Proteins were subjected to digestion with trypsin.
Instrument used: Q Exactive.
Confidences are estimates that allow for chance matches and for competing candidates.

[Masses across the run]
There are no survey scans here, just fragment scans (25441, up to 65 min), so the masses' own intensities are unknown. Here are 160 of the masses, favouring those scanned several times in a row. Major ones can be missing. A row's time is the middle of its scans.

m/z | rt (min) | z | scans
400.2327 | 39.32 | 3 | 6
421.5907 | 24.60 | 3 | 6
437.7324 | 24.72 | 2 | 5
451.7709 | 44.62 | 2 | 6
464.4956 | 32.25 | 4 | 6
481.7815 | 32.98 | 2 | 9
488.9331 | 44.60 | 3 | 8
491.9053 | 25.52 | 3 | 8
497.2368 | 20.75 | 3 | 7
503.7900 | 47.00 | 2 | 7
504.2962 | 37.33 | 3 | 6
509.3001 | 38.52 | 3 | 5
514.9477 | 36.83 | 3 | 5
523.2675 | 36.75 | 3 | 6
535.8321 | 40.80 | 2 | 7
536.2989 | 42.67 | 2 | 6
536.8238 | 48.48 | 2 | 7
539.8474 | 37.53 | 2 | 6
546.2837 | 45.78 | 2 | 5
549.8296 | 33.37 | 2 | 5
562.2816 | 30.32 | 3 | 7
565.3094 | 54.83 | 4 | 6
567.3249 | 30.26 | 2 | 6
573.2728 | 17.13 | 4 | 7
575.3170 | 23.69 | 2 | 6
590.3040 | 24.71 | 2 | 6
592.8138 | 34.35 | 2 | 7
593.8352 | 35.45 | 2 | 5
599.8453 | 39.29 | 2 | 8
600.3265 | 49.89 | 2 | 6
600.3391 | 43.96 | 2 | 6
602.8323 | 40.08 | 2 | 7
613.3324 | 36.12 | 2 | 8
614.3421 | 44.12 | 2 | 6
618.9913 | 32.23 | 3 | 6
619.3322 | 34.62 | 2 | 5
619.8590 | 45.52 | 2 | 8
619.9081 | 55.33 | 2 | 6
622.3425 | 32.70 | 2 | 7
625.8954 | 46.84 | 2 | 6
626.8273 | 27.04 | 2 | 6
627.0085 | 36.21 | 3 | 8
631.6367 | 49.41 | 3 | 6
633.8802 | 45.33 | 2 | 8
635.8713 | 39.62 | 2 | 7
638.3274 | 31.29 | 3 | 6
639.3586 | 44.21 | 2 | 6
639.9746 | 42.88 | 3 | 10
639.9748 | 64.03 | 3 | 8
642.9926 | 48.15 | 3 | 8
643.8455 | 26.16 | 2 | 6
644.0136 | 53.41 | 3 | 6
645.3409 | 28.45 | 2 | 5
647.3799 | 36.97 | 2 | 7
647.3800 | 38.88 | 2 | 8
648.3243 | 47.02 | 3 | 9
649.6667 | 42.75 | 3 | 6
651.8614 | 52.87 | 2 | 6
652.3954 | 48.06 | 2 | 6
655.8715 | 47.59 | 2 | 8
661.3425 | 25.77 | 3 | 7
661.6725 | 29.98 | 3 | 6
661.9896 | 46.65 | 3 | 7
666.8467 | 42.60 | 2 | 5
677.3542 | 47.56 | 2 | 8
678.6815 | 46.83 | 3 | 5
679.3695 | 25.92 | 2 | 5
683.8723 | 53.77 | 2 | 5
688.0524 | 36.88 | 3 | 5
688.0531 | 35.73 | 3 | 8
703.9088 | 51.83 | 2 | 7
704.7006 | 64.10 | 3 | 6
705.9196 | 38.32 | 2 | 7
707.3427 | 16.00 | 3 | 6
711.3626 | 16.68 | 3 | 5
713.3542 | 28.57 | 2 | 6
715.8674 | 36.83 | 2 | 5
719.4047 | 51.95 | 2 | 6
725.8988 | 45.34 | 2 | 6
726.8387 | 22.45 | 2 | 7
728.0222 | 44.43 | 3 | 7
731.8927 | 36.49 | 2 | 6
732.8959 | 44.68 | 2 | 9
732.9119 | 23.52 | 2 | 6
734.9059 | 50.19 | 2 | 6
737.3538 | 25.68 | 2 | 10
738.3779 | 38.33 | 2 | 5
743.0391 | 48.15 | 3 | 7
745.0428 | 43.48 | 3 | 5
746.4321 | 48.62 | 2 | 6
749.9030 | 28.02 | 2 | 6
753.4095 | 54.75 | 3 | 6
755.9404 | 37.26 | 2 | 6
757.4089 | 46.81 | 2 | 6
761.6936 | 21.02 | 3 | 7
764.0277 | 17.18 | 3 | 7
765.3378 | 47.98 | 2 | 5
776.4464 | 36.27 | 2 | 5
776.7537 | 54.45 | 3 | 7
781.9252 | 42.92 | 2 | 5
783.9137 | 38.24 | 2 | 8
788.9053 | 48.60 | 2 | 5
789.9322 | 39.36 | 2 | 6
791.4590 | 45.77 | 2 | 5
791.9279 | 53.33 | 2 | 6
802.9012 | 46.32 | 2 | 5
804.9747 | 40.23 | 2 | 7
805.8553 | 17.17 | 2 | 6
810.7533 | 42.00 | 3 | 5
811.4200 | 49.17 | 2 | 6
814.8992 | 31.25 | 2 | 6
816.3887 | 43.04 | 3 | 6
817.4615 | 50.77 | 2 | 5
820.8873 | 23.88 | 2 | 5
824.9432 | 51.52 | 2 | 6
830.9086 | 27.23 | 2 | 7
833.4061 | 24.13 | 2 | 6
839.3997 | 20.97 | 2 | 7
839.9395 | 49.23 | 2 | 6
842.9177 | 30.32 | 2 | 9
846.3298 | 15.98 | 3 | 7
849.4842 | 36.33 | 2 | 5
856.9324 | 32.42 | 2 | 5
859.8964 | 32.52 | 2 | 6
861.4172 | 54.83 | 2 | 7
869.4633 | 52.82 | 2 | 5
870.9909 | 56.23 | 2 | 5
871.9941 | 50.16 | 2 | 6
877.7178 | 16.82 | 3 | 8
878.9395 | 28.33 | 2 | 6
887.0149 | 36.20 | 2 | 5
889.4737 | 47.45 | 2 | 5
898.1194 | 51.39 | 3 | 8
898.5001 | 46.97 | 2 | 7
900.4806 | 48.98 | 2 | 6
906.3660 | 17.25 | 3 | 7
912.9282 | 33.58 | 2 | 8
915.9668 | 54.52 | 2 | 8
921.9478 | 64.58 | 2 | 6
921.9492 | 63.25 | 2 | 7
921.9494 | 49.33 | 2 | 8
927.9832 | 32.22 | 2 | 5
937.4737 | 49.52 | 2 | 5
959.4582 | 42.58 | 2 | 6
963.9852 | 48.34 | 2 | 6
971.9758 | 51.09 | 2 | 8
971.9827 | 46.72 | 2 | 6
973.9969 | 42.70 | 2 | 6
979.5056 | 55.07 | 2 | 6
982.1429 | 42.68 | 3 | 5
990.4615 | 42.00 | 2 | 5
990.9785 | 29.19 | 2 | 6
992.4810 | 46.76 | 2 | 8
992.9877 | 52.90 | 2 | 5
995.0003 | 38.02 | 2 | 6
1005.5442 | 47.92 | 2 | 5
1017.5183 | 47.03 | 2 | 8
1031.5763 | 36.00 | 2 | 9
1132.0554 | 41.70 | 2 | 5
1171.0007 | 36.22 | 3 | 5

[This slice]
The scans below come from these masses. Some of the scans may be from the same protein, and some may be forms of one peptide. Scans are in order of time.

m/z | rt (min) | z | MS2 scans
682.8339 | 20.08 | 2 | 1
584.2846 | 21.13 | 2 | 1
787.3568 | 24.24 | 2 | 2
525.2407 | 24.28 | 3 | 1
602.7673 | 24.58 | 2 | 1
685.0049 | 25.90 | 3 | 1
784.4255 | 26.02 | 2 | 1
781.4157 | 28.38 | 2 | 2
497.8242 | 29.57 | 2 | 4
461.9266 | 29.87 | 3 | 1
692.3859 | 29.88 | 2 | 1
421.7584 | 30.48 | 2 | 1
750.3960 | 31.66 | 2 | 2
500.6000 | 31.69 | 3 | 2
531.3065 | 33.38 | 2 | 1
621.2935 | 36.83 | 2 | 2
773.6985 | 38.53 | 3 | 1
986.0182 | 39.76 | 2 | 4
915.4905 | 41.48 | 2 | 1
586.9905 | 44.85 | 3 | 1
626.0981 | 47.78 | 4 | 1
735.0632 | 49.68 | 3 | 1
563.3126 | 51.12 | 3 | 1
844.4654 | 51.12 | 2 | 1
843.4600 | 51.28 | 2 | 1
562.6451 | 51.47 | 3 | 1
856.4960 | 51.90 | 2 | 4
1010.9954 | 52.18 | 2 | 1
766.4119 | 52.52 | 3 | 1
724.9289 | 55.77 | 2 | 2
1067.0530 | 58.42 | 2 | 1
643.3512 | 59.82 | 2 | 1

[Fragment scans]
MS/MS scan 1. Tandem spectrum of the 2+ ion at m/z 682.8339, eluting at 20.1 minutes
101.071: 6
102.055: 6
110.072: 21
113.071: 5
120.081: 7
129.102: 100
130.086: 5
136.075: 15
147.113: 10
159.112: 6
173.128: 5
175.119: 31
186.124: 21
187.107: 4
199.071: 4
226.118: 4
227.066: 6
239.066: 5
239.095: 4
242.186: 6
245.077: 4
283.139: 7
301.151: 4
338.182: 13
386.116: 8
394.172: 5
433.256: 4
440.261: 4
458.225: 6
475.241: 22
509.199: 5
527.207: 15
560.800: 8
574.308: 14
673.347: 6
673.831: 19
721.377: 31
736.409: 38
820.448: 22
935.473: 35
Proposed sequence: EDGKDVFVHYR (prob. 0.99)
Annotation: 935.473 y7+, 721.377 y5+, 175.119 y1+, 820.448 y6+, 475.241 y3+, 110.072 imm(H), 186.124 int(GK), 673.831 parent-H2O++, 136.075 imm(Y), 527.207 b5-H2O+, 574.308 y4+, 338.182 y2+, 560.800 y9++, 120.081 imm(F), 227.066 b2-H2O+, 102.055 a1+, 245.077 b2+, 301.151 int(DGK)

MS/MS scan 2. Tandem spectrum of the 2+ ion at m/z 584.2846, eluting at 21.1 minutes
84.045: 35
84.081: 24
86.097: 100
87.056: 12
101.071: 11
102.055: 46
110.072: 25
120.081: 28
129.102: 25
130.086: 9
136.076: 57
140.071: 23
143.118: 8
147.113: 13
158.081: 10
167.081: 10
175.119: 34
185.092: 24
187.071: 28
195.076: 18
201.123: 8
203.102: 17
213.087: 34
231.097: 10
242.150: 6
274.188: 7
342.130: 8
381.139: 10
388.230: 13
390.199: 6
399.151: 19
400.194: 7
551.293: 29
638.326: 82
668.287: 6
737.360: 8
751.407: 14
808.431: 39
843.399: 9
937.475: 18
Proposed sequence: ETEGLSYNVR (prob. 0.99)
Annotation: 86.097 imm(L/I), 638.326 y5+, 136.076 imm(Y), 102.055 a1+, 808.431 y7+, 84.045 imm(E-H2O), 175.119 y1+, 213.087 b2-H2O+, 551.293 y4+, 187.071 int(EG), 399.151 b4-H2O+, 937.475 y8+, 203.102 a2+, 751.407 y6+, 388.230 y3+, 87.056 imm(N), 231.097 b2+, 342.130 b3-H2O+, 201.123 int(LS), 274.188 y2+

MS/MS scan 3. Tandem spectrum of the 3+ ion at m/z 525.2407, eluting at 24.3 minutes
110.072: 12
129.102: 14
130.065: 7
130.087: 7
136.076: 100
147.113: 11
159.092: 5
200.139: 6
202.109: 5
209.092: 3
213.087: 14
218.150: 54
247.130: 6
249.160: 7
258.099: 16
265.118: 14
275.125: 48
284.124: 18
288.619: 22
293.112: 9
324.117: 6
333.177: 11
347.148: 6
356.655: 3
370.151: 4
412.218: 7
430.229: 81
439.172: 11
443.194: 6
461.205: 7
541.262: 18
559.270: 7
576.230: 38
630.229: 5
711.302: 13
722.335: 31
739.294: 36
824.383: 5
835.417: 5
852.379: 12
Proposed sequence: HHWDYLYEPDAK (prob. 0.99)
Annotation: 136.076 imm(Y), 430.229 y4+, 218.150 y2+, 275.125 b2+, 576.230 b4+, 739.294 b5+, 722.335 y6+, 288.619 b4++, 541.262 y5-H2O+, 284.124 int(PDA), 213.087 int(PD), 265.118 int(YE-CO), 129.102 y1-H2O+, 711.302 a5+, 852.379 b6+, 110.072 imm(H), 333.177 y3+, 147.113 y1+, 439.172 int(HWD), 293.112 int(YE), 412.218 y4-H2O+, 461.205 b3+, 559.270 y5+, 130.087 y1-NH3+, 200.139 y2-H2O+, 247.130 a2+, 443.194 b3-H2O+, 159.092 imm(W), 835.417 y7+, 824.383 a6+, 370.151 b5++

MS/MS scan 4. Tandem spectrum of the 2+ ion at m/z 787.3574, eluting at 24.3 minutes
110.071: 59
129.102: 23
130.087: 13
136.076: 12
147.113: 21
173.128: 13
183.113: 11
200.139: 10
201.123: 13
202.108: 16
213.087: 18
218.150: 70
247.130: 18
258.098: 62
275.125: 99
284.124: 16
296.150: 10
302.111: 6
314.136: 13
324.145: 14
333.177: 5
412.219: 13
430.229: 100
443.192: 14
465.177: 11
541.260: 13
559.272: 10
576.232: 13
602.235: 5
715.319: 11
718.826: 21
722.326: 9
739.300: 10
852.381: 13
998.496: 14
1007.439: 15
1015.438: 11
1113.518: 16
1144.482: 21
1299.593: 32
Same neutral mass as scan 3, at another charge and at about the same time. Recurring here: scan 3's b5+, b6+, y1+, y2+, y3+, y4+, y5+ and y6+.
Proposed sequence: HHWDYLYEPDAK (prob. 0.99)
Annotation: 430.229 y4+, 275.125 b2+, 218.150 y2+, 110.071 imm(H), 1299.593 y10+, 129.102 y1-H2O+, 147.113 y1+, 718.826 y11++, 1144.482 b8+, 213.087 int(PD), 247.130 a2+, 284.124 int(PDA), 1113.518 y9+, 443.192 b3-H2O+, 324.145 int(HW), 998.496 y8+, 201.123 y2-NH3+, 541.260 y5-H2O+, 852.381 b6+, 576.232 b4+, 130.087 y1-NH3+, 412.219 y4-H2O+, 136.076 imm(Y), 1015.438 b7+, 465.177 int(WDY), 559.272 y5+, 739.300 b5+, 200.139 y2-H2O+, 296.150 int(HW-CO), 722.326 y6+, 302.111 int(WD), 333.177 y3+, 602.235 int(HWDY)

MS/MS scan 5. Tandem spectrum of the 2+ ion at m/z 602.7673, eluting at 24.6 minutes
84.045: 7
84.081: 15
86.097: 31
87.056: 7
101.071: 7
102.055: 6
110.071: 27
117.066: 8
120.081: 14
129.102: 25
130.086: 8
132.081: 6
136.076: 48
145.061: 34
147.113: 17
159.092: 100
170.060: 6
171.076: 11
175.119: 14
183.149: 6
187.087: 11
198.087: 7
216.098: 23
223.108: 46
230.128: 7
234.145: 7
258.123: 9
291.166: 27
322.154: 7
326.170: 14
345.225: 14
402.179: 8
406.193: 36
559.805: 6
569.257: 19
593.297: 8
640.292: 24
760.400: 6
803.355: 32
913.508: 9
Proposed sequence: SGAWYAYN(deam)GSK (prob. 0.99)
Annotation: 159.092 imm(W), 136.076 imm(Y), 406.193 y4+, 145.061 b2+, 803.355 y7+, 291.166 y3+, 129.102 y1-H2O+, 640.292 y6+, 216.098 b3+, 569.257 y5+, 147.113 y1+, 84.081 imm(K-NH3), 258.123 int(AW), 130.086 y1-NH3+, 402.179 b4+, 117.066 a2+, 198.087 b3-H2O+, 234.145 y2+, 230.128 int(AW-CO)

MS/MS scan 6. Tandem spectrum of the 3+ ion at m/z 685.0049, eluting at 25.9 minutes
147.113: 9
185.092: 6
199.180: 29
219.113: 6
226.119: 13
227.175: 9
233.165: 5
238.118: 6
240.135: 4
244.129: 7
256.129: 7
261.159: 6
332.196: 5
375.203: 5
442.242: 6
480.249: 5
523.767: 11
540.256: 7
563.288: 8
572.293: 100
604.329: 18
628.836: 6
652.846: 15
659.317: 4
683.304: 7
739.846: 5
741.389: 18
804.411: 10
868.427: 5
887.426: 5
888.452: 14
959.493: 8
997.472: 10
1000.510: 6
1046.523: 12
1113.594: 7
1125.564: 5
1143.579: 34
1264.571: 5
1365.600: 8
Proposed sequence: GSVAFLITSDEEGPAHHGTK (prob. 0.90)
Annotation: 226.119 b3-H2O+, 804.411 y8+, 147.113 y1+, 1365.600 y13+, 683.304 y13++, 244.129 b3+, 442.242 y4+, 739.846 y14++
Looks chimeric with: LLPSAFHGTGLEK [z=2] - 227.175 b2+, 604.329 y6+, 741.389 y7+, 888.452 y8+, 959.493 y9+, 1046.523 y10+, 1143.579 y11+

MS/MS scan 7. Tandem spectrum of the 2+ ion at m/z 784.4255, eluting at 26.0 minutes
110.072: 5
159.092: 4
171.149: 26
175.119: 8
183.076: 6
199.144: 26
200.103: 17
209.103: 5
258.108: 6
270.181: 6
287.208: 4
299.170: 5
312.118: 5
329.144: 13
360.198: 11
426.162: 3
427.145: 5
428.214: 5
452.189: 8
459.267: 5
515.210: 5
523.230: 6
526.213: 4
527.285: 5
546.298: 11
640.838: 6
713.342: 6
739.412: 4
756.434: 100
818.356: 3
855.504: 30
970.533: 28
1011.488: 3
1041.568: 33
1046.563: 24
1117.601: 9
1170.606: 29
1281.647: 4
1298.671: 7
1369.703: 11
Proposed sequence: VVAQEADVPISVGQR (prob. 0.99)
Annotation: 756.434 y7+, 1041.568 y10+, 855.504 y8+, 1170.606 y11+, 970.533 y9+, 171.149 a2+, 199.144 b2+, 200.103 int(AQ), 329.144 int(AQE), 1369.703 y13+, 360.198 y3+, 546.298 y5+, 175.119 y1+, 1298.671 y12+, 258.108 int(QE), 713.342 b7+, 640.838 y12-H2O++, 270.181 b3+, 459.267 y4+, 299.170 int(VAQ), 527.285 b5+, 428.214 int(VAQE), 1281.647 y12-NH3+, 739.412 y7-NH3+

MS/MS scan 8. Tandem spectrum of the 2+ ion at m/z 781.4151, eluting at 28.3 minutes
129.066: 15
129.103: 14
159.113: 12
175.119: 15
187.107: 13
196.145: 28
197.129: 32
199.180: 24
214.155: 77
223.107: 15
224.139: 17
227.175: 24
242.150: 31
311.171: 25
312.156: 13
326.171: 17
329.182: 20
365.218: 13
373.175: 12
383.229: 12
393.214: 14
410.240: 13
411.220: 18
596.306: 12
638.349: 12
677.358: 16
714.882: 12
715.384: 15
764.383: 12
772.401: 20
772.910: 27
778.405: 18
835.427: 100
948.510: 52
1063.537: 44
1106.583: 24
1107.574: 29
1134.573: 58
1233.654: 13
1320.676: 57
Proposed sequence: QISVADIGTSTVQSR (prob. 0.99)
Annotation: 835.427 y8+, 214.155 a2+, 1134.573 y11+, 1320.676 y13+, 948.510 y9+, 1063.537 y10+, 242.150 b2+, 772.910 parent-H2O++ 13C, 311.171 b3-H2O+, 772.401 parent-H2O++, 329.182 b3+, 778.405 y7+, 411.220 b4-NH3+, 224.139 b2-H2O+, 677.358 y6+, 175.119 y1+, 312.156 b3-NH3+, 187.107 int(SV), 1233.654 y12+, 410.240 b4-H2O+, 373.175 int(SVAD), 159.113 int(SV-CO), 596.306 b6-H2O+

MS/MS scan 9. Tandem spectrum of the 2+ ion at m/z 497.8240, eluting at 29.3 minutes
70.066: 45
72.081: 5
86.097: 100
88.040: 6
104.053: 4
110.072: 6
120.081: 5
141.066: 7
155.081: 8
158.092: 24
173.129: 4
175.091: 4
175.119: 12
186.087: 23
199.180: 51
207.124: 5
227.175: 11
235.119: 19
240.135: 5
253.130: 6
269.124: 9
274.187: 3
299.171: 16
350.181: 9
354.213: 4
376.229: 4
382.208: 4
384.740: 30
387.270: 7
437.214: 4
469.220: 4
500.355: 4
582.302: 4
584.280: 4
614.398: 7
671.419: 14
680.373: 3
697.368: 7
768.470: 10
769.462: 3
Proposed sequence: IIPGNIIVR (prob. 0.99)
Annotation: 86.097 imm(L/I), 199.180 a2+, 70.066 imm(P), 384.740 y7++, 158.092 y1-NH3+, 671.419 y6+, 175.119 y1+, 227.175 b2+, 768.470 y7+, 269.124 int(PGN), 155.081 int(PG), 387.270 y3+, 614.398 y5+, 72.081 imm(V), 376.229 y7-NH3++, 382.208 int(IPGN), 500.355 y4+, 274.187 y2+

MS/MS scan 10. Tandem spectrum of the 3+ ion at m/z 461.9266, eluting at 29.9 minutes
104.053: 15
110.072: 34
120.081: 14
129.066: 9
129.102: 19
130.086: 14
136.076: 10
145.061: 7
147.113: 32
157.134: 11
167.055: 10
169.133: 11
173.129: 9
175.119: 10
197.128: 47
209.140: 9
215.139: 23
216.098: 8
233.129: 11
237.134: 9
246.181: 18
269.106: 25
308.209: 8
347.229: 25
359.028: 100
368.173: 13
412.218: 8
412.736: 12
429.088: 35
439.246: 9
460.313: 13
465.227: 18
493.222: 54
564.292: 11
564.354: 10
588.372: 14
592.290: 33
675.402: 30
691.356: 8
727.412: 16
Proposed sequence: EIMHVVSGALTVK (prob. 0.99)
Annotation: 493.222 b4-H2O+, 110.072 imm(H), 592.290 b5-H2O+, 147.113 y1+, 675.402 y7+, 269.106 int(MH), 347.229 y3+, 215.139 a2+, 129.102 y1-H2O+, 246.181 y2+, 104.053 imm(M), 588.372 y6+, 130.086 y1-NH3+, 368.173 int(MHV), 460.313 y4+, 237.134 int(HV), 209.140 int(HV-CO), 129.066 int(GA), 216.098 int(SGA), 691.356 b6-H2O+, 145.061 int(SG)

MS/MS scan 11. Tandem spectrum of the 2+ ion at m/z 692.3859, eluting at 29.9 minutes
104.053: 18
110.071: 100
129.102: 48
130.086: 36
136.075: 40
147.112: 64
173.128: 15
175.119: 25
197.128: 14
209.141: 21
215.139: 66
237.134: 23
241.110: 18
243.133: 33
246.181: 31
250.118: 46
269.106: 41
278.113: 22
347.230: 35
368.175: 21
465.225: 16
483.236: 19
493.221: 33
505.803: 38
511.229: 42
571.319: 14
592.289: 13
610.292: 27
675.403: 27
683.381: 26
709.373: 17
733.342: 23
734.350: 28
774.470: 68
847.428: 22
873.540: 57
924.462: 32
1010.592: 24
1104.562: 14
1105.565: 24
Same neutral mass as scan 10, at another charge and at about the same time. Recurring here: that scan's y1+, y2+, y3+ and y7+.
Proposed sequence: EIMHVVSGALTVK (prob. 0.99)
Annotation: 110.071 imm(H), 774.470 y8+, 215.139 a2+, 147.112 y1+, 873.540 y9+, 129.102 y1-H2O+, 511.229 b4+, 269.106 int(MH), 505.803 y10++, 130.086 y1-NH3+, 347.230 y3+, 243.133 b2+, 493.221 b4-H2O+, 924.462 b9+, 246.181 y2+, 675.403 y7+, 610.292 b5+, 683.381 parent-H2O++, 1010.592 y10+, 237.134 int(HV), 368.175 int(MHV), 209.141 int(HV-CO), 483.236 a4+, 241.110 int(MH-CO), 104.053 imm(M), 709.373 b6+, 571.319 y11++, 592.289 b5-H2O+

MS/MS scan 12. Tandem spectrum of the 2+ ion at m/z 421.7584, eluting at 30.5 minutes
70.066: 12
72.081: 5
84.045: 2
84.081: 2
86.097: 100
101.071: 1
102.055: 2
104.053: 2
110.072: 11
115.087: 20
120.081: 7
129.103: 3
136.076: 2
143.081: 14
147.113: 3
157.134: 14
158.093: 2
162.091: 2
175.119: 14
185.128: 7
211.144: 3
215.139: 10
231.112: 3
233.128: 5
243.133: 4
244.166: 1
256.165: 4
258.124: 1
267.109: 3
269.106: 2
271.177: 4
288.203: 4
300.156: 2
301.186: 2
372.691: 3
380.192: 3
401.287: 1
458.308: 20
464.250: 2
Proposed sequence: AALEGLLR (prob. 0.98)
Annotation: 86.097 imm(L/I), 115.087 a2+, 458.308 y4+, 175.119 y1+, 157.134 int(AL-CO), 143.081 b2+, 215.139 int(LE-CO), 185.128 int(AL), 243.133 int(LE), 271.177 y2-NH3+, 288.203 y2+, 256.165 b3+, 84.045 imm(E-H2O), 158.093 y1-NH3+, 300.156 int(LEG), 102.055 imm(E), 401.287 y3+

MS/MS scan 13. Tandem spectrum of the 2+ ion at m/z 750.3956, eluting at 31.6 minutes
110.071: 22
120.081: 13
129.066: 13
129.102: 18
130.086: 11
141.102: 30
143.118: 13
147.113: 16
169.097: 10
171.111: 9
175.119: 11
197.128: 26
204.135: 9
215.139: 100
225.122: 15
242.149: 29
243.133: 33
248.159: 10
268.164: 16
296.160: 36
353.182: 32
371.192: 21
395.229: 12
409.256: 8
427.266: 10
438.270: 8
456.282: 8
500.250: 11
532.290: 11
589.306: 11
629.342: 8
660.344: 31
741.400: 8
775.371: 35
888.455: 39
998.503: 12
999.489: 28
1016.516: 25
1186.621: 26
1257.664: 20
Proposed sequence: EIAGLQLDAGHFTK (prob. 0.99)
Annotation: 215.139 a2+, 888.455 y8+, 296.160 b3-H2O+, 775.371 y7+, 243.133 b2+, 353.182 b4-H2O+, 660.344 y6+, 242.149 int(LQ), 999.489 y9-NH3+, 1186.621 y11+, 1016.516 y9+, 110.071 imm(H), 371.192 b4+, 1257.664 y12+, 129.102 y1-H2O+, 147.113 y1+, 225.122 b2-H2O+, 129.066 int(AG), 143.118 int(GL-CO), 120.081 imm(F), 395.229 y3+, 998.503 y9-H2O+, 500.250 y9-NH3++, 532.290 y4+, 130.086 y1-NH3+, 589.306 y5+, 248.159 y2+, 171.111 int(GL)

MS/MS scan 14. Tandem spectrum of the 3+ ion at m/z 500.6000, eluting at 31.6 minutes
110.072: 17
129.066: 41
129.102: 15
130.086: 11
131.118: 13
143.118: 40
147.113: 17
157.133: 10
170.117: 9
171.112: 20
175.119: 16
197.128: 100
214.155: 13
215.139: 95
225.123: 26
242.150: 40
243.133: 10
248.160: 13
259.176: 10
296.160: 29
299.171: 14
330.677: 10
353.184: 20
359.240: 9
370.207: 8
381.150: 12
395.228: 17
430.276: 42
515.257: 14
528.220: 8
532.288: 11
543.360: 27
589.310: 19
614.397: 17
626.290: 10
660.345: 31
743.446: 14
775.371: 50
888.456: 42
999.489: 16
The same neutral mass as scan 13, at another charge and at about the same time. Recurring here: scan 13's y1+, y2+, y3+, y4+, y5+, y6+, y7+ and y8+.
Proposed sequence: EIAGLQLDAGHFTK (prob. 0.99)
Annotation: 215.139 a2+, 775.371 y7+, 888.456 y8+, 129.066 int(AG), 143.118 int(GL-CO), 242.150 int(LQ), 660.345 y6+, 296.160 b3-H2O+, 225.123 b2-H2O+, 171.112 int(GL), 353.184 b4-H2O+, 589.310 y5+, 110.072 imm(H), 147.113 y1+, 395.228 y3+, 999.489 y9-NH3+, 129.102 y1-H2O+, 515.257 y4-NH3+, 299.171 int(GLQ), 214.155 int(LQ-CO), 248.160 y2+, 381.150 int(DAGH), 532.288 y4+, 130.086 y1-NH3+, 243.133 b2+, 330.677 y6++, 370.207 int(AGLQ)
Looks chimeric with: KRDDLQEAIAALR [z=3] - 175.119 y1+, 359.240 y3+, 430.276 y4+, 543.360 y5+, 614.397 y6+, 743.446 y7+

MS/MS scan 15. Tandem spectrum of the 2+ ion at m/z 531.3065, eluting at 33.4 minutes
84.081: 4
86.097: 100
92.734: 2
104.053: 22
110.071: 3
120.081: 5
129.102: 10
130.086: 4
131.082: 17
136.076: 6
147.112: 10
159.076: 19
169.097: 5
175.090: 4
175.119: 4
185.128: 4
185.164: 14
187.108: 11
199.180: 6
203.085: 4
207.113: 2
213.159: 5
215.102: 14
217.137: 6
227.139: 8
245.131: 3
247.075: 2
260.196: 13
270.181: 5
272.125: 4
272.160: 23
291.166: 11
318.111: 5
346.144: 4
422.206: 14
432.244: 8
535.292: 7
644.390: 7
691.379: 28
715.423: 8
Proposed sequence: SALVGVIMGSK (prob. 0.99)
Annotation: 86.097 imm(L/I), 691.379 y7+, 272.160 b3+, 104.053 imm(M), 159.076 b2+, 131.082 a2+, 185.164 int(LV-CO), 422.206 y4+, 291.166 y3+, 147.112 y1+, 129.102 y1-H2O+, 535.292 y5+, 217.137 int(IM-CO), 270.181 int(LVG), 213.159 int(LV), 130.086 y1-NH3+, 84.081 imm(K-NH3), 185.128 int(AL), 245.131 int(IM)

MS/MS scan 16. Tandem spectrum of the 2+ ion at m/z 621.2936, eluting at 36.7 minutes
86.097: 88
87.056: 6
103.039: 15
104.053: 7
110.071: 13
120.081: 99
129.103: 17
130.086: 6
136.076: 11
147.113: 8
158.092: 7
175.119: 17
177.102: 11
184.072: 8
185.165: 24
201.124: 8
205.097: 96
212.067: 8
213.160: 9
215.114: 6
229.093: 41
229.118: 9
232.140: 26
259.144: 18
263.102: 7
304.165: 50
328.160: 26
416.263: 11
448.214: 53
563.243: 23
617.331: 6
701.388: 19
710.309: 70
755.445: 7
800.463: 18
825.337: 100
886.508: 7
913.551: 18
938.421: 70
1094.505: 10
Proposed sequence: FGVIDFDSEGR (prob. 0.99)
Annotation: 825.337 y7+, 120.081 imm(F), 205.097 b2+, 86.097 imm(L/I), 710.309 y6+, 938.421 y8+, 448.214 y4+, 304.165 b3+, 232.140 y2+, 185.165 int(VI-CO), 563.243 y5+, 175.119 y1+, 177.102 a2+, 1094.505 y10+, 213.160 int(VI), 229.118 int(ID), 201.124 int(ID-CO), 263.102 int(DF), 158.092 y1-NH3+, 215.114 y2-NH3+

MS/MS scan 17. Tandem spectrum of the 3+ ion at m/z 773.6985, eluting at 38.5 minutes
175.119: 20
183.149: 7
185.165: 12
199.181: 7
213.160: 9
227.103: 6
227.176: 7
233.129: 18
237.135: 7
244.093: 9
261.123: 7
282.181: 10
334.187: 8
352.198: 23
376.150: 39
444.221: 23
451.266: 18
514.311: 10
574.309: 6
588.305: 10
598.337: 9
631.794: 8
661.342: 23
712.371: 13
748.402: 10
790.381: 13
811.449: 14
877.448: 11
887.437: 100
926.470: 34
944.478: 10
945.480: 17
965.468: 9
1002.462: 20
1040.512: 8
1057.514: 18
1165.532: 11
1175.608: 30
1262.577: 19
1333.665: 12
Proposed sequence: ITHVFNVDMPYDPESYVHR (prob. 0.99)
Annotation: 887.437 y7+, 376.150 int(PYD), 926.470 b8+, 661.342 y5+, 352.198 b3+, 444.221 y7++, 1002.462 y8+, 175.119 y1+, 1262.577 y10+, 451.266 b4+, 233.129 int(PY-CO), 1057.514 b9+, 811.449 b7+, 712.371 b6+, 790.381 y6+, 1165.532 y9+, 598.337 b5+, 631.794 y10++, 334.187 b3-H2O+, 261.123 int(PY), 237.135 int(HV), 574.309 y4+, 227.103 int(PE)

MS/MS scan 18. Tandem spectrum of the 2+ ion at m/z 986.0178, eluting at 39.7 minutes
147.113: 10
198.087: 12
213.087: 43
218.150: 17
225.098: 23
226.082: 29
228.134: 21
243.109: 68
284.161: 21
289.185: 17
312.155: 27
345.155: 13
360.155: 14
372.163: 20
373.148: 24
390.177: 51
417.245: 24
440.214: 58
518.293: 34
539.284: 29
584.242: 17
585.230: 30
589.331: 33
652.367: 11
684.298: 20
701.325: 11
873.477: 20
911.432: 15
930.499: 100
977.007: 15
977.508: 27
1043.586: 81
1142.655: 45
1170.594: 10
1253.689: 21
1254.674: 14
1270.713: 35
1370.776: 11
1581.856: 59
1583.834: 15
Proposed sequence: QNFPDVQVIGGNIATGAAAK (prob. 0.99)
Annotation: 930.499 y11+, 1043.586 y12+, 243.109 b2+, 1581.856 y17+, 440.214 int(PDVQ), 390.177 b3+, 1142.655 y13+, 213.087 int(PD), 1270.713 y14+, 518.293 y6+, 589.331 y7+, 585.230 b5-NH3+, 539.284 int(PDVQV), 226.082 b2-NH3+, 312.155 int(PDV), 977.508 parent-NH3++, 373.148 b3-NH3+, 417.245 y5+, 225.098 b2-H2O+, 1253.689 y14-NH3+, 228.134 int(VQ), 873.477 y10+, 372.163 b3-H2O+, 684.298 b6-NH3+, 289.185 y3+, 584.242 b5-H2O+, 218.150 y2+, 977.007 parent-H2O++, 911.432 b8-NH3+, 360.155 int(FPD), 701.325 b6+, 652.367 int(PDVQVI), 147.113 y1+

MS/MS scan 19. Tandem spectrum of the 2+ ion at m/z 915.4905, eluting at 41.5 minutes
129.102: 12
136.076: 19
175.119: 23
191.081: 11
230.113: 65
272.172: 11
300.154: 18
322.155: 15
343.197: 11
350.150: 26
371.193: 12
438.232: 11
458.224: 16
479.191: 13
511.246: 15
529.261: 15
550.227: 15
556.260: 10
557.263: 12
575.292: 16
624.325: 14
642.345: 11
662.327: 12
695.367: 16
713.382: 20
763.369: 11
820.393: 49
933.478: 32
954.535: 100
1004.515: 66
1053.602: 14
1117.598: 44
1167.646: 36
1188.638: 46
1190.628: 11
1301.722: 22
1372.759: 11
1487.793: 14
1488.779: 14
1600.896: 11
Proposed sequence: TQLDALAIAIGTSHGAYK (prob. 0.99)
Annotation: 1004.515 y10+, 230.113 b2+, 820.393 y8+, 1188.638 y12+, 1117.598 y11+, 933.478 y9+, 1301.722 y13+, 713.382 b7+, 136.076 imm(Y), 300.154 int(LDA), 575.292 y5+, 458.224 b4+, 695.367 b7-H2O+, 529.261 b5+, 511.246 b5-H2O+, 1487.793 y15+, 371.193 int(DALA), 129.102 y1-H2O+, 662.327 y6+, 1372.759 y14+, 343.197 b3+, 763.369 y7+, 438.232 y4+, 642.345 b6+

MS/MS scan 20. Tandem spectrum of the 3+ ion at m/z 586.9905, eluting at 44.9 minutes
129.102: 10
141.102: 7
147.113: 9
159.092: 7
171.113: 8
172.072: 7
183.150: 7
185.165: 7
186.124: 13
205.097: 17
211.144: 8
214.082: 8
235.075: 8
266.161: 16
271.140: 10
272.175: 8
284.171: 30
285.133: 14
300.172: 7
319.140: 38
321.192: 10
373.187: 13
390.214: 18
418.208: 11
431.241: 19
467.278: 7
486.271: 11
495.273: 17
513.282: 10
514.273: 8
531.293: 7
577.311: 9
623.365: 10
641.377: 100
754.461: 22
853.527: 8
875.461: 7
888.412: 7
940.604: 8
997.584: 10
Proposed sequence: FGNVLGSSGSVIPLFHK (prob. 0.99)
Annotation: 641.377 y5+, 319.140 b3+, 284.171 y2+, 754.461 y6+, 431.241 y3+, 390.214 a4+, 205.097 b2+, 495.273 int(PLFH), 266.161 y2-H2O+, 285.133 int(FH), 418.208 b4+, 321.192 y5++, 129.102 y1-H2O+, 271.140 int(GNV), 513.282 b5-H2O+, 997.584 y9+, 147.113 y1+, 211.144 int(IP), 171.113 int(LG), 853.527 y7+, 172.072 int(GN), 531.293 b5+, 183.150 int(IP-CO)

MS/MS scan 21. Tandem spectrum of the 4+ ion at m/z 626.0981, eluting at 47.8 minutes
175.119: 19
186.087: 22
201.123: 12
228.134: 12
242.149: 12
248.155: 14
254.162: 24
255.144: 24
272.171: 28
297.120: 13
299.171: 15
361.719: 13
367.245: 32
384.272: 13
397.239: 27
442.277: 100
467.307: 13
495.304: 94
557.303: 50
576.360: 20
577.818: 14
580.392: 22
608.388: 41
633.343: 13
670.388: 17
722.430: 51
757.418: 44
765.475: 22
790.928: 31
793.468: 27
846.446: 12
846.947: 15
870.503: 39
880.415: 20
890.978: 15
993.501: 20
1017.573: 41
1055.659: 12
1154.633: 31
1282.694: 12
Proposed sequence: RPLQLNAQGQLQHFLSLDGLPR (prob. 0.99)
Annotation: 442.277 y4+, 495.304 b4+, 722.430 b6+, 557.303 y5+, 757.418 y7+, 608.388 b5+, 1017.573 y9+, 870.503 y8+, 367.245 b3+, 790.928 y14++, 1154.633 y10+, 272.171 y2+, 397.239 b7++, 793.468 b7+, 255.144 y2-NH3+, 254.162 b2+, 765.475 a7+, 186.087 int(NA), 580.392 a5+, 175.119 y1+, 670.388 y6+, 299.171 int(LNA), 846.947 y15-NH3++ 13C, 577.818 y10++, 248.155 b4++, 361.719 b6++, 467.307 a4+, 242.149 int(LQ), 846.446 y15-NH3++, 228.134 int(LN), 201.123 int(LS), 1282.694 y11+

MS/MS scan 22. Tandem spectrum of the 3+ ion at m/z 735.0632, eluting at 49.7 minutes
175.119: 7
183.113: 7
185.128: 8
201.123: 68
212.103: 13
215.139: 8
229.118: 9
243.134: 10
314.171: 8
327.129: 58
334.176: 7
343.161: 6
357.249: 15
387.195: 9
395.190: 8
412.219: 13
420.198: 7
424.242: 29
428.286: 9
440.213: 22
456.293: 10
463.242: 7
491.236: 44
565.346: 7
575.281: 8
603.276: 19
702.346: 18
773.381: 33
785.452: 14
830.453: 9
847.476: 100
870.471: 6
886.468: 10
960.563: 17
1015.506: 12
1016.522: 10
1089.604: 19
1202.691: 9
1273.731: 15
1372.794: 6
Proposed sequence: DLPNDIYVAIEIPANHAPIK (prob. 0.99)
Annotation: 847.476 y8+, 201.123 a2+, 327.129 int(PND), 491.236 int(PANHA), 424.242 y8++, 440.213 b4+, 603.276 int(PNDIY), 1089.604 y10+, 702.346 int(PNDIYV), 960.563 y9+, 357.249 y3+, 1273.731 y12+, 412.219 a4+, 212.103 int(PN), 243.134 int(IE), 1202.691 y11+, 428.286 y4+, 830.453 y8-NH3+, 229.118 b2+, 314.171 int(AIE), 215.139 int(IE-CO), 185.128 int(AI), 565.346 y5+, 334.176 int(YVA), 420.198 int(PANH), 343.161 int(NDI), 1372.794 y13+

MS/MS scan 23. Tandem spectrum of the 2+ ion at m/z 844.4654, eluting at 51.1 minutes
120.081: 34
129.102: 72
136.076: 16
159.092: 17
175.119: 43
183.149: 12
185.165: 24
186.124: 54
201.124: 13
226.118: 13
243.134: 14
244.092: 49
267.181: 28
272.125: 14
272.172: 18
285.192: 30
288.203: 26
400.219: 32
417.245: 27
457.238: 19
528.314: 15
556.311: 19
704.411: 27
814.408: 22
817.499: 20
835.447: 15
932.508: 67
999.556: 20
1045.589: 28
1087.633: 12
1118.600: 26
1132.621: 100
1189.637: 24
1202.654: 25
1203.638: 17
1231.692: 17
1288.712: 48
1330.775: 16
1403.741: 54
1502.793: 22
Proposed sequence: GKVDGVSLSSLLDEIR (prob. 0.99)
Annotation: 1132.621 y10+, 932.508 y8+, 186.124 b2+, 1403.741 y13+, 1288.712 y12+, 175.119 y1+, 400.219 b4+, 285.192 b3+, 1045.589 y9+, 267.181 b3-H2O+, 417.245 y3+, 288.203 y2+, 457.238 b5+, 556.311 b6+, 1231.692 y11+, 528.314 a6+, 272.125 int(VDG), 243.134 int(EI), 201.124 int(SL)

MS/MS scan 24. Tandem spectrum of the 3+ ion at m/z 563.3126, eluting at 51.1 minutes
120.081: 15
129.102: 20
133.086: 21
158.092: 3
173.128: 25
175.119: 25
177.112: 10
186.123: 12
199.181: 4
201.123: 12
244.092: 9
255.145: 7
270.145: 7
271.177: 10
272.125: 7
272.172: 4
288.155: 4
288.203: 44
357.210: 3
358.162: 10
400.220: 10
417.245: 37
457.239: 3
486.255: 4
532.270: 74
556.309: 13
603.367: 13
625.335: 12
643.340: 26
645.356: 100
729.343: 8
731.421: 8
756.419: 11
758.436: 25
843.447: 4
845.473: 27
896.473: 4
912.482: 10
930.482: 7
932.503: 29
Same neutral mass as scan 23, at another charge and at about the same time. Recurring here: that scan's b2+, b4+, b5+, b6+, y1+, y2+, y3+ and y8+.
Proposed sequence: GKVDGVSLSSLLDEIR (prob. 0.99)
Annotation: 645.356 y5+, 532.270 y4+, 288.203 y2+, 417.245 y3+, 932.503 y8+, 845.473 y7+, 643.340 b7+, 175.119 y1+, 758.436 y6+, 173.128 int(SL-CO), 556.309 b6+, 186.123 b2+, 625.335 b7-H2O+, 201.123 int(SL), 756.419 b8+, 400.220 b4+, 271.177 y2-NH3+, 912.482 b10-H2O+, 358.162 int(LDE), 270.145 b6-NH3++, 272.125 int(VDG), 930.482 b10+, 843.447 b9+, 288.155 int(SLS), 357.210 int(GVSL), 158.092 y1-NH3+, 457.239 b5+

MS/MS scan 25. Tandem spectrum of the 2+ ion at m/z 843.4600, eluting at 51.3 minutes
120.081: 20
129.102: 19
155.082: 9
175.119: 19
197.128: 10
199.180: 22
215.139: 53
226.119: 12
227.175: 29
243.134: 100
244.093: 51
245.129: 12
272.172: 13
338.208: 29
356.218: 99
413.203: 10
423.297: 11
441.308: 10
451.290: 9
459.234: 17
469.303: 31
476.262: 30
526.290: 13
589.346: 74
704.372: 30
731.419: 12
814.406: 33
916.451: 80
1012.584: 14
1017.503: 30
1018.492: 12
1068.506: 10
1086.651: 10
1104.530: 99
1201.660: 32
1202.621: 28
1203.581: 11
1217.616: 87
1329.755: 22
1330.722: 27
Proposed sequence: DQIKDEIIQAFLPR (prob. 0.90)
Annotation: 244.093 b2+, 1201.660 y10+, 1329.755 y11+, 120.081 imm(F), 175.119 y1+, 272.172 y2+, 731.419 y6+, 413.203 b7-NH3++

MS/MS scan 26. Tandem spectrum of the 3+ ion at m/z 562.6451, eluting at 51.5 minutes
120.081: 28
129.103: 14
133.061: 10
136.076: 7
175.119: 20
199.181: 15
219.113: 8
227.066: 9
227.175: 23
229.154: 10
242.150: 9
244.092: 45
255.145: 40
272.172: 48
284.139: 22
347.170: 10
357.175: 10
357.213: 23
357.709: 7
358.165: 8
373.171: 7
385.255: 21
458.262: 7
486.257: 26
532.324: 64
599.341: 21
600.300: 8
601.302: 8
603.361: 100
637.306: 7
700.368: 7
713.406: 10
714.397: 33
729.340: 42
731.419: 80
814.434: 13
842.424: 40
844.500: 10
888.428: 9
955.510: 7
Same neutral mass as scan 25, in a different charge state and at about the same time. The peaks in common include scan 25's b2+, y1+, y2+ and y6+.
Proposed sequence: DQIKDEIIQAFLPR (prob. 0.99)
Annotation: 603.361 y5+, 731.419 y6+, 532.324 y4+, 272.172 y2+, 244.092 b2+, 729.340 b6+, 842.424 b7+, 255.145 y2-NH3+, 714.397 y6-NH3+, 120.081 imm(F), 486.257 int(IKDE), 227.175 int(II), 357.213 int(IKD), 385.255 y3+, 175.119 y1+, 199.181 int(II-CO), 814.434 a7+, 844.500 y7+, 357.175 b3+, 713.406 y12-NH3++, 347.170 int(QAF), 227.066 b2-NH3+, 242.150 int(QI), 600.300 b5+, 219.113 int(AF), 955.510 b8+, 373.171 int(KDE)

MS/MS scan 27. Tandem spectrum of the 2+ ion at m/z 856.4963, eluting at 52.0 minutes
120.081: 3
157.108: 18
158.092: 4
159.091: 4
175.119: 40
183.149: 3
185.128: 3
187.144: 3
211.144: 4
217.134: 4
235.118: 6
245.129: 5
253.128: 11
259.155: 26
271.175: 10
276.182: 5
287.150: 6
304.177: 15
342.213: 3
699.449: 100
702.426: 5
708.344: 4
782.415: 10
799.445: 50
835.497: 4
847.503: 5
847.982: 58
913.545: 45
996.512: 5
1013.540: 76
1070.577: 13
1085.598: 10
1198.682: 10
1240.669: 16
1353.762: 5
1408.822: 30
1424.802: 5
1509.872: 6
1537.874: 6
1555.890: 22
Proposed sequence: RFPIIGDVDGLGLALR (prob. 0.99)
Annotation: 699.449 y7+, 1013.540 b9+, 847.982 parent-NH3++, 799.445 b7+, 913.545 y9+, 175.119 y1+, 1408.822 y14+, 1555.890 y15+, 157.108 y1-H2O+, 1240.669 b12+, 304.177 b2+, 1070.577 b10+, 1198.682 y12+, 1085.598 y11+, 271.175 y2-NH3+, 782.415 b7-NH3+, 1537.874 b15+, 287.150 b2-NH3+, 1509.872 a15+, 996.512 b9-NH3+, 276.182 a2+, 847.503 parent-H2O++, 245.129 int(FP), 1353.762 b13+, 1424.802 b14+, 211.144 int(PI), 217.134 int(FP-CO), 158.092 y1-NH3+, 342.213 y3-NH3+, 120.081 imm(F), 183.149 int(PI-CO), 185.128 int(LA)

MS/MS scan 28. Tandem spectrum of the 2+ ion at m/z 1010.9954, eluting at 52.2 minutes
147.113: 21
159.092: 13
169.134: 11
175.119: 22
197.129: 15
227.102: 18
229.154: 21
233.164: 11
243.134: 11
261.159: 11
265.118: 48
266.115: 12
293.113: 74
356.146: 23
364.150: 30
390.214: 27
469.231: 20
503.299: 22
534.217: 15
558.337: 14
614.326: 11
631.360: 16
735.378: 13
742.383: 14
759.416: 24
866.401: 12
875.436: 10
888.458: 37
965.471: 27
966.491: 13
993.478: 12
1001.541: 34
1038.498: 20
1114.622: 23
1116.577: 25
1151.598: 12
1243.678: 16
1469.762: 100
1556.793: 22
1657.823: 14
Proposed sequence: YEATSPEELLEQQIGWK (prob. 0.99)
Annotation: 1469.762 y12+, 293.113 b2+, 265.118 a2+, 888.458 y7+, 1001.541 y8+, 364.150 b3+, 390.214 y3+, 759.416 y6+, 356.146 int(PEE), 1114.622 y9+, 1556.793 y13+, 503.299 y4+, 147.113 y1+, 469.231 int(PEEL), 227.102 int(PE), 1243.678 y10+, 631.360 y5+, 534.217 b5-H2O+, 742.383 y6-NH3+, 159.092 imm(W), 243.134 int(EL), 614.326 y5-NH3+

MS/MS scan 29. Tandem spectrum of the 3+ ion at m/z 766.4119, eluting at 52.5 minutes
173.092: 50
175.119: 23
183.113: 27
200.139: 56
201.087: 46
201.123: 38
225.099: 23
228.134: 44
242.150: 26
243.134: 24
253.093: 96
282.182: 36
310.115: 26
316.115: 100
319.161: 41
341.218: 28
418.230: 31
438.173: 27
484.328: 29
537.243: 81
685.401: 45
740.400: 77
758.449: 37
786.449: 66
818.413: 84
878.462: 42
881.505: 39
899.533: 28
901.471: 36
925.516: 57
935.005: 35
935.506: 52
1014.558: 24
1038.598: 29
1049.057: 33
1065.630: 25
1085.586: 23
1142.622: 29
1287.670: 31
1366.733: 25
Proposed sequence: DHGAGVPLAIAEQIGKPFFTTK (prob. 0.90)
Annotation: 253.093 b2+, 818.413 b9+, 537.243 b6+, 740.400 y6+, 925.516 y8+, 228.134 int(AGV), 282.182 int(PLA), 1038.598 y9+, 438.173 b5+, 310.115 b3+, 1366.733 y12+, 1014.558 y20-NH3++, 225.099 a2+

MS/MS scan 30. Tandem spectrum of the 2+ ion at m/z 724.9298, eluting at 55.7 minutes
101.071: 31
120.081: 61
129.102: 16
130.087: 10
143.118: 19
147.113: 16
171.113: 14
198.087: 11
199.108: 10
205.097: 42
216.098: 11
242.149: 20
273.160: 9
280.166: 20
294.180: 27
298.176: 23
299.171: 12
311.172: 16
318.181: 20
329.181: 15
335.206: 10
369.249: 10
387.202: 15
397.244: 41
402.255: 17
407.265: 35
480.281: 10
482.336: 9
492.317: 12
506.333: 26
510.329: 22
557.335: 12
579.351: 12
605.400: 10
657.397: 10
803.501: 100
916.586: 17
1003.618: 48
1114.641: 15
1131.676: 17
Proposed sequence: FGIQSLPTVVLFK (prob. 0.99)
Annotation: 803.501 y7+, 120.081 imm(F), 1003.618 y9+, 205.097 b2+, 397.244 int(PTVV), 407.265 y3+, 101.071 imm(Q), 294.180 y2+, 506.333 y4+, 298.176 int(SLP), 510.329 int(PTVVL), 242.149 int(IQ), 318.181 b3+, 280.166 int(SLP-H2O), 143.118 int(GI-CO), 1131.676 y10+, 916.586 y8+, 402.255 y7++, 311.172 int(IQS-H2O), 129.102 y1-H2O+, 147.113 y1+, 1114.641 y10-NH3+, 329.181 int(IQS), 171.113 int(GI), 299.171 int(GIQ), 557.335 y10-H2O++, 198.087 int(QS-H2O), 216.098 int(QS), 130.087 y1-NH3+, 605.400 y5+, 657.397 int(PTVVLF), 199.108 int(PT)

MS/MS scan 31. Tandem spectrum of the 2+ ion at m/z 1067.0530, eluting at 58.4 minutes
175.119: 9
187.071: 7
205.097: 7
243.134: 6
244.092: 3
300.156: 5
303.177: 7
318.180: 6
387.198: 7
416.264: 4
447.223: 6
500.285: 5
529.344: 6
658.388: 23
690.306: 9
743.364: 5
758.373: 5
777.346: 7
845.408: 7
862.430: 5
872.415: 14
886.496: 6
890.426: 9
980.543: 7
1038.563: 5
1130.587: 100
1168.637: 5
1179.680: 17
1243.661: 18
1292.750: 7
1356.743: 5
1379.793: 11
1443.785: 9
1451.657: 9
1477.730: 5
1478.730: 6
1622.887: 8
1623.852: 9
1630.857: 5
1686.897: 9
Proposed sequence: FGLEGGESLIPM(ox)LDELIQR (prob. 0.99)
Annotation: 1130.587 y9+, 658.388 y5+, 1243.661 y10+, 872.415 b9-H2O+, 1379.793 y12-CH4SO+, 890.426 b9+, 690.306 b7+, 175.119 y1+, 1443.785 y12+, 1292.750 y11-CH4SO+, 303.177 y2+, 187.071 int(EG), 777.346 b8+, 205.097 b2+, 447.223 b4+, 529.344 y4+, 243.134 int(LE), 318.180 b3+, 886.496 y7+, 300.156 int(GLE), 1356.743 y11+, 862.430 a9+, 416.264 y3+, 244.092 int(EGG)

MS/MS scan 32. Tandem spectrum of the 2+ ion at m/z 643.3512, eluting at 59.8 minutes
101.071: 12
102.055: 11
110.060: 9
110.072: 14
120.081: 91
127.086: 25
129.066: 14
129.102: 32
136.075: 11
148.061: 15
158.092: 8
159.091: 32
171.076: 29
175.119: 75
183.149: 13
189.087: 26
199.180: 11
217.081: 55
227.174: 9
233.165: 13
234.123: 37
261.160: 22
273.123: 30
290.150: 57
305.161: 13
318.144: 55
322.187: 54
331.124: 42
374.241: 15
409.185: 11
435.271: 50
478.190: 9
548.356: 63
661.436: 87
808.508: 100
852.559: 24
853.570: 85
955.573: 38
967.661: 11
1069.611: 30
Proposed sequence: TDNFFLLIFR (prob. 0.99)
Annotation: 808.508 y6+, 120.081 imm(F), 661.436 y5+, 175.119 y1+, 548.356 y4+, 217.081 b2+, 322.187 y2+, 435.271 y3+, 331.124 b3+, 955.573 y7+, 1069.611 y8+, 189.087 a2+, 261.160 int(FL), 374.241 int(FLL), 305.161 y2-NH3+, 233.165 int(FL-CO), 409.185 int(NFF), 199.180 int(LL-CO), 478.190 b4+, 227.174 int(LL), 158.092 y1-NH3+

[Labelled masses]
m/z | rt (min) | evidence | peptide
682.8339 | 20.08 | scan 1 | EDGKDVFVHYR
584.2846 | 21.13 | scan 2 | ETEGLSYNVR
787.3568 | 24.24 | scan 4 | HHWDYLYEPDAK
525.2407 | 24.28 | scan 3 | HHWDYLYEPDAK
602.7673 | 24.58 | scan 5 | SGAWYAYN(deam)GSK
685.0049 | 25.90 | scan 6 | GSVAFLITSDEEGPAHHGTK
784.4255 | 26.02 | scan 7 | VVAQEADVPISVGQR
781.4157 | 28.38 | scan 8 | QISVADIGTSTVQSR
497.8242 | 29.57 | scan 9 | IIPGNIIVR
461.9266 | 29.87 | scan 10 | EIMHVVSGALTVK
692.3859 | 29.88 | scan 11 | EIMHVVSGALTVK
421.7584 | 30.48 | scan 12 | AALEGLLR
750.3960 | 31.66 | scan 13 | EIAGLQLDAGHFTK
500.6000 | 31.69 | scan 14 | EIAGLQLDAGHFTK
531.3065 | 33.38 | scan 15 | SALVGVIMGSK
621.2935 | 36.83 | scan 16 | FGVIDFDSEGR
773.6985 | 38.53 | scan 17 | ITHVFNVDMPYDPESYVHR
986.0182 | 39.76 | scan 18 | QNFPDVQVIGGNIATGAAAK
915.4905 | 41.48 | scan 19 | TQLDALAIAIGTSHGAYK
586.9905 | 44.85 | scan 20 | FGNVLGSSGSVIPLFHK
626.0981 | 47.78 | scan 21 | RPLQLNAQGQLQHFLSLDGLPR
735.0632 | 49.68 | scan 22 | DLPNDIYVAIEIPANHAPIK
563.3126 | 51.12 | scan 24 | GKVDGVSLSSLLDEIR
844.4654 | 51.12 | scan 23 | GKVDGVSLSSLLDEIR
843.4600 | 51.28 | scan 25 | DQIKDEIIQAFLPR
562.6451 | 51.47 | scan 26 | DQIKDEIIQAFLPR
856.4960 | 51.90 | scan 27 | RFPIIGDVDGLGLALR
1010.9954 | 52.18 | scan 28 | YEATSPEELLEQQIGWK
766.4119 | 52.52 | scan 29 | DHGAGVPLAIAEQIGKPFFTTK
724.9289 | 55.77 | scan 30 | FGIQSLPTVVLFK
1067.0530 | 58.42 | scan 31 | FGLEGGESLIPM(ox)LDELIQR
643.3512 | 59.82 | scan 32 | TDNFFLLIFR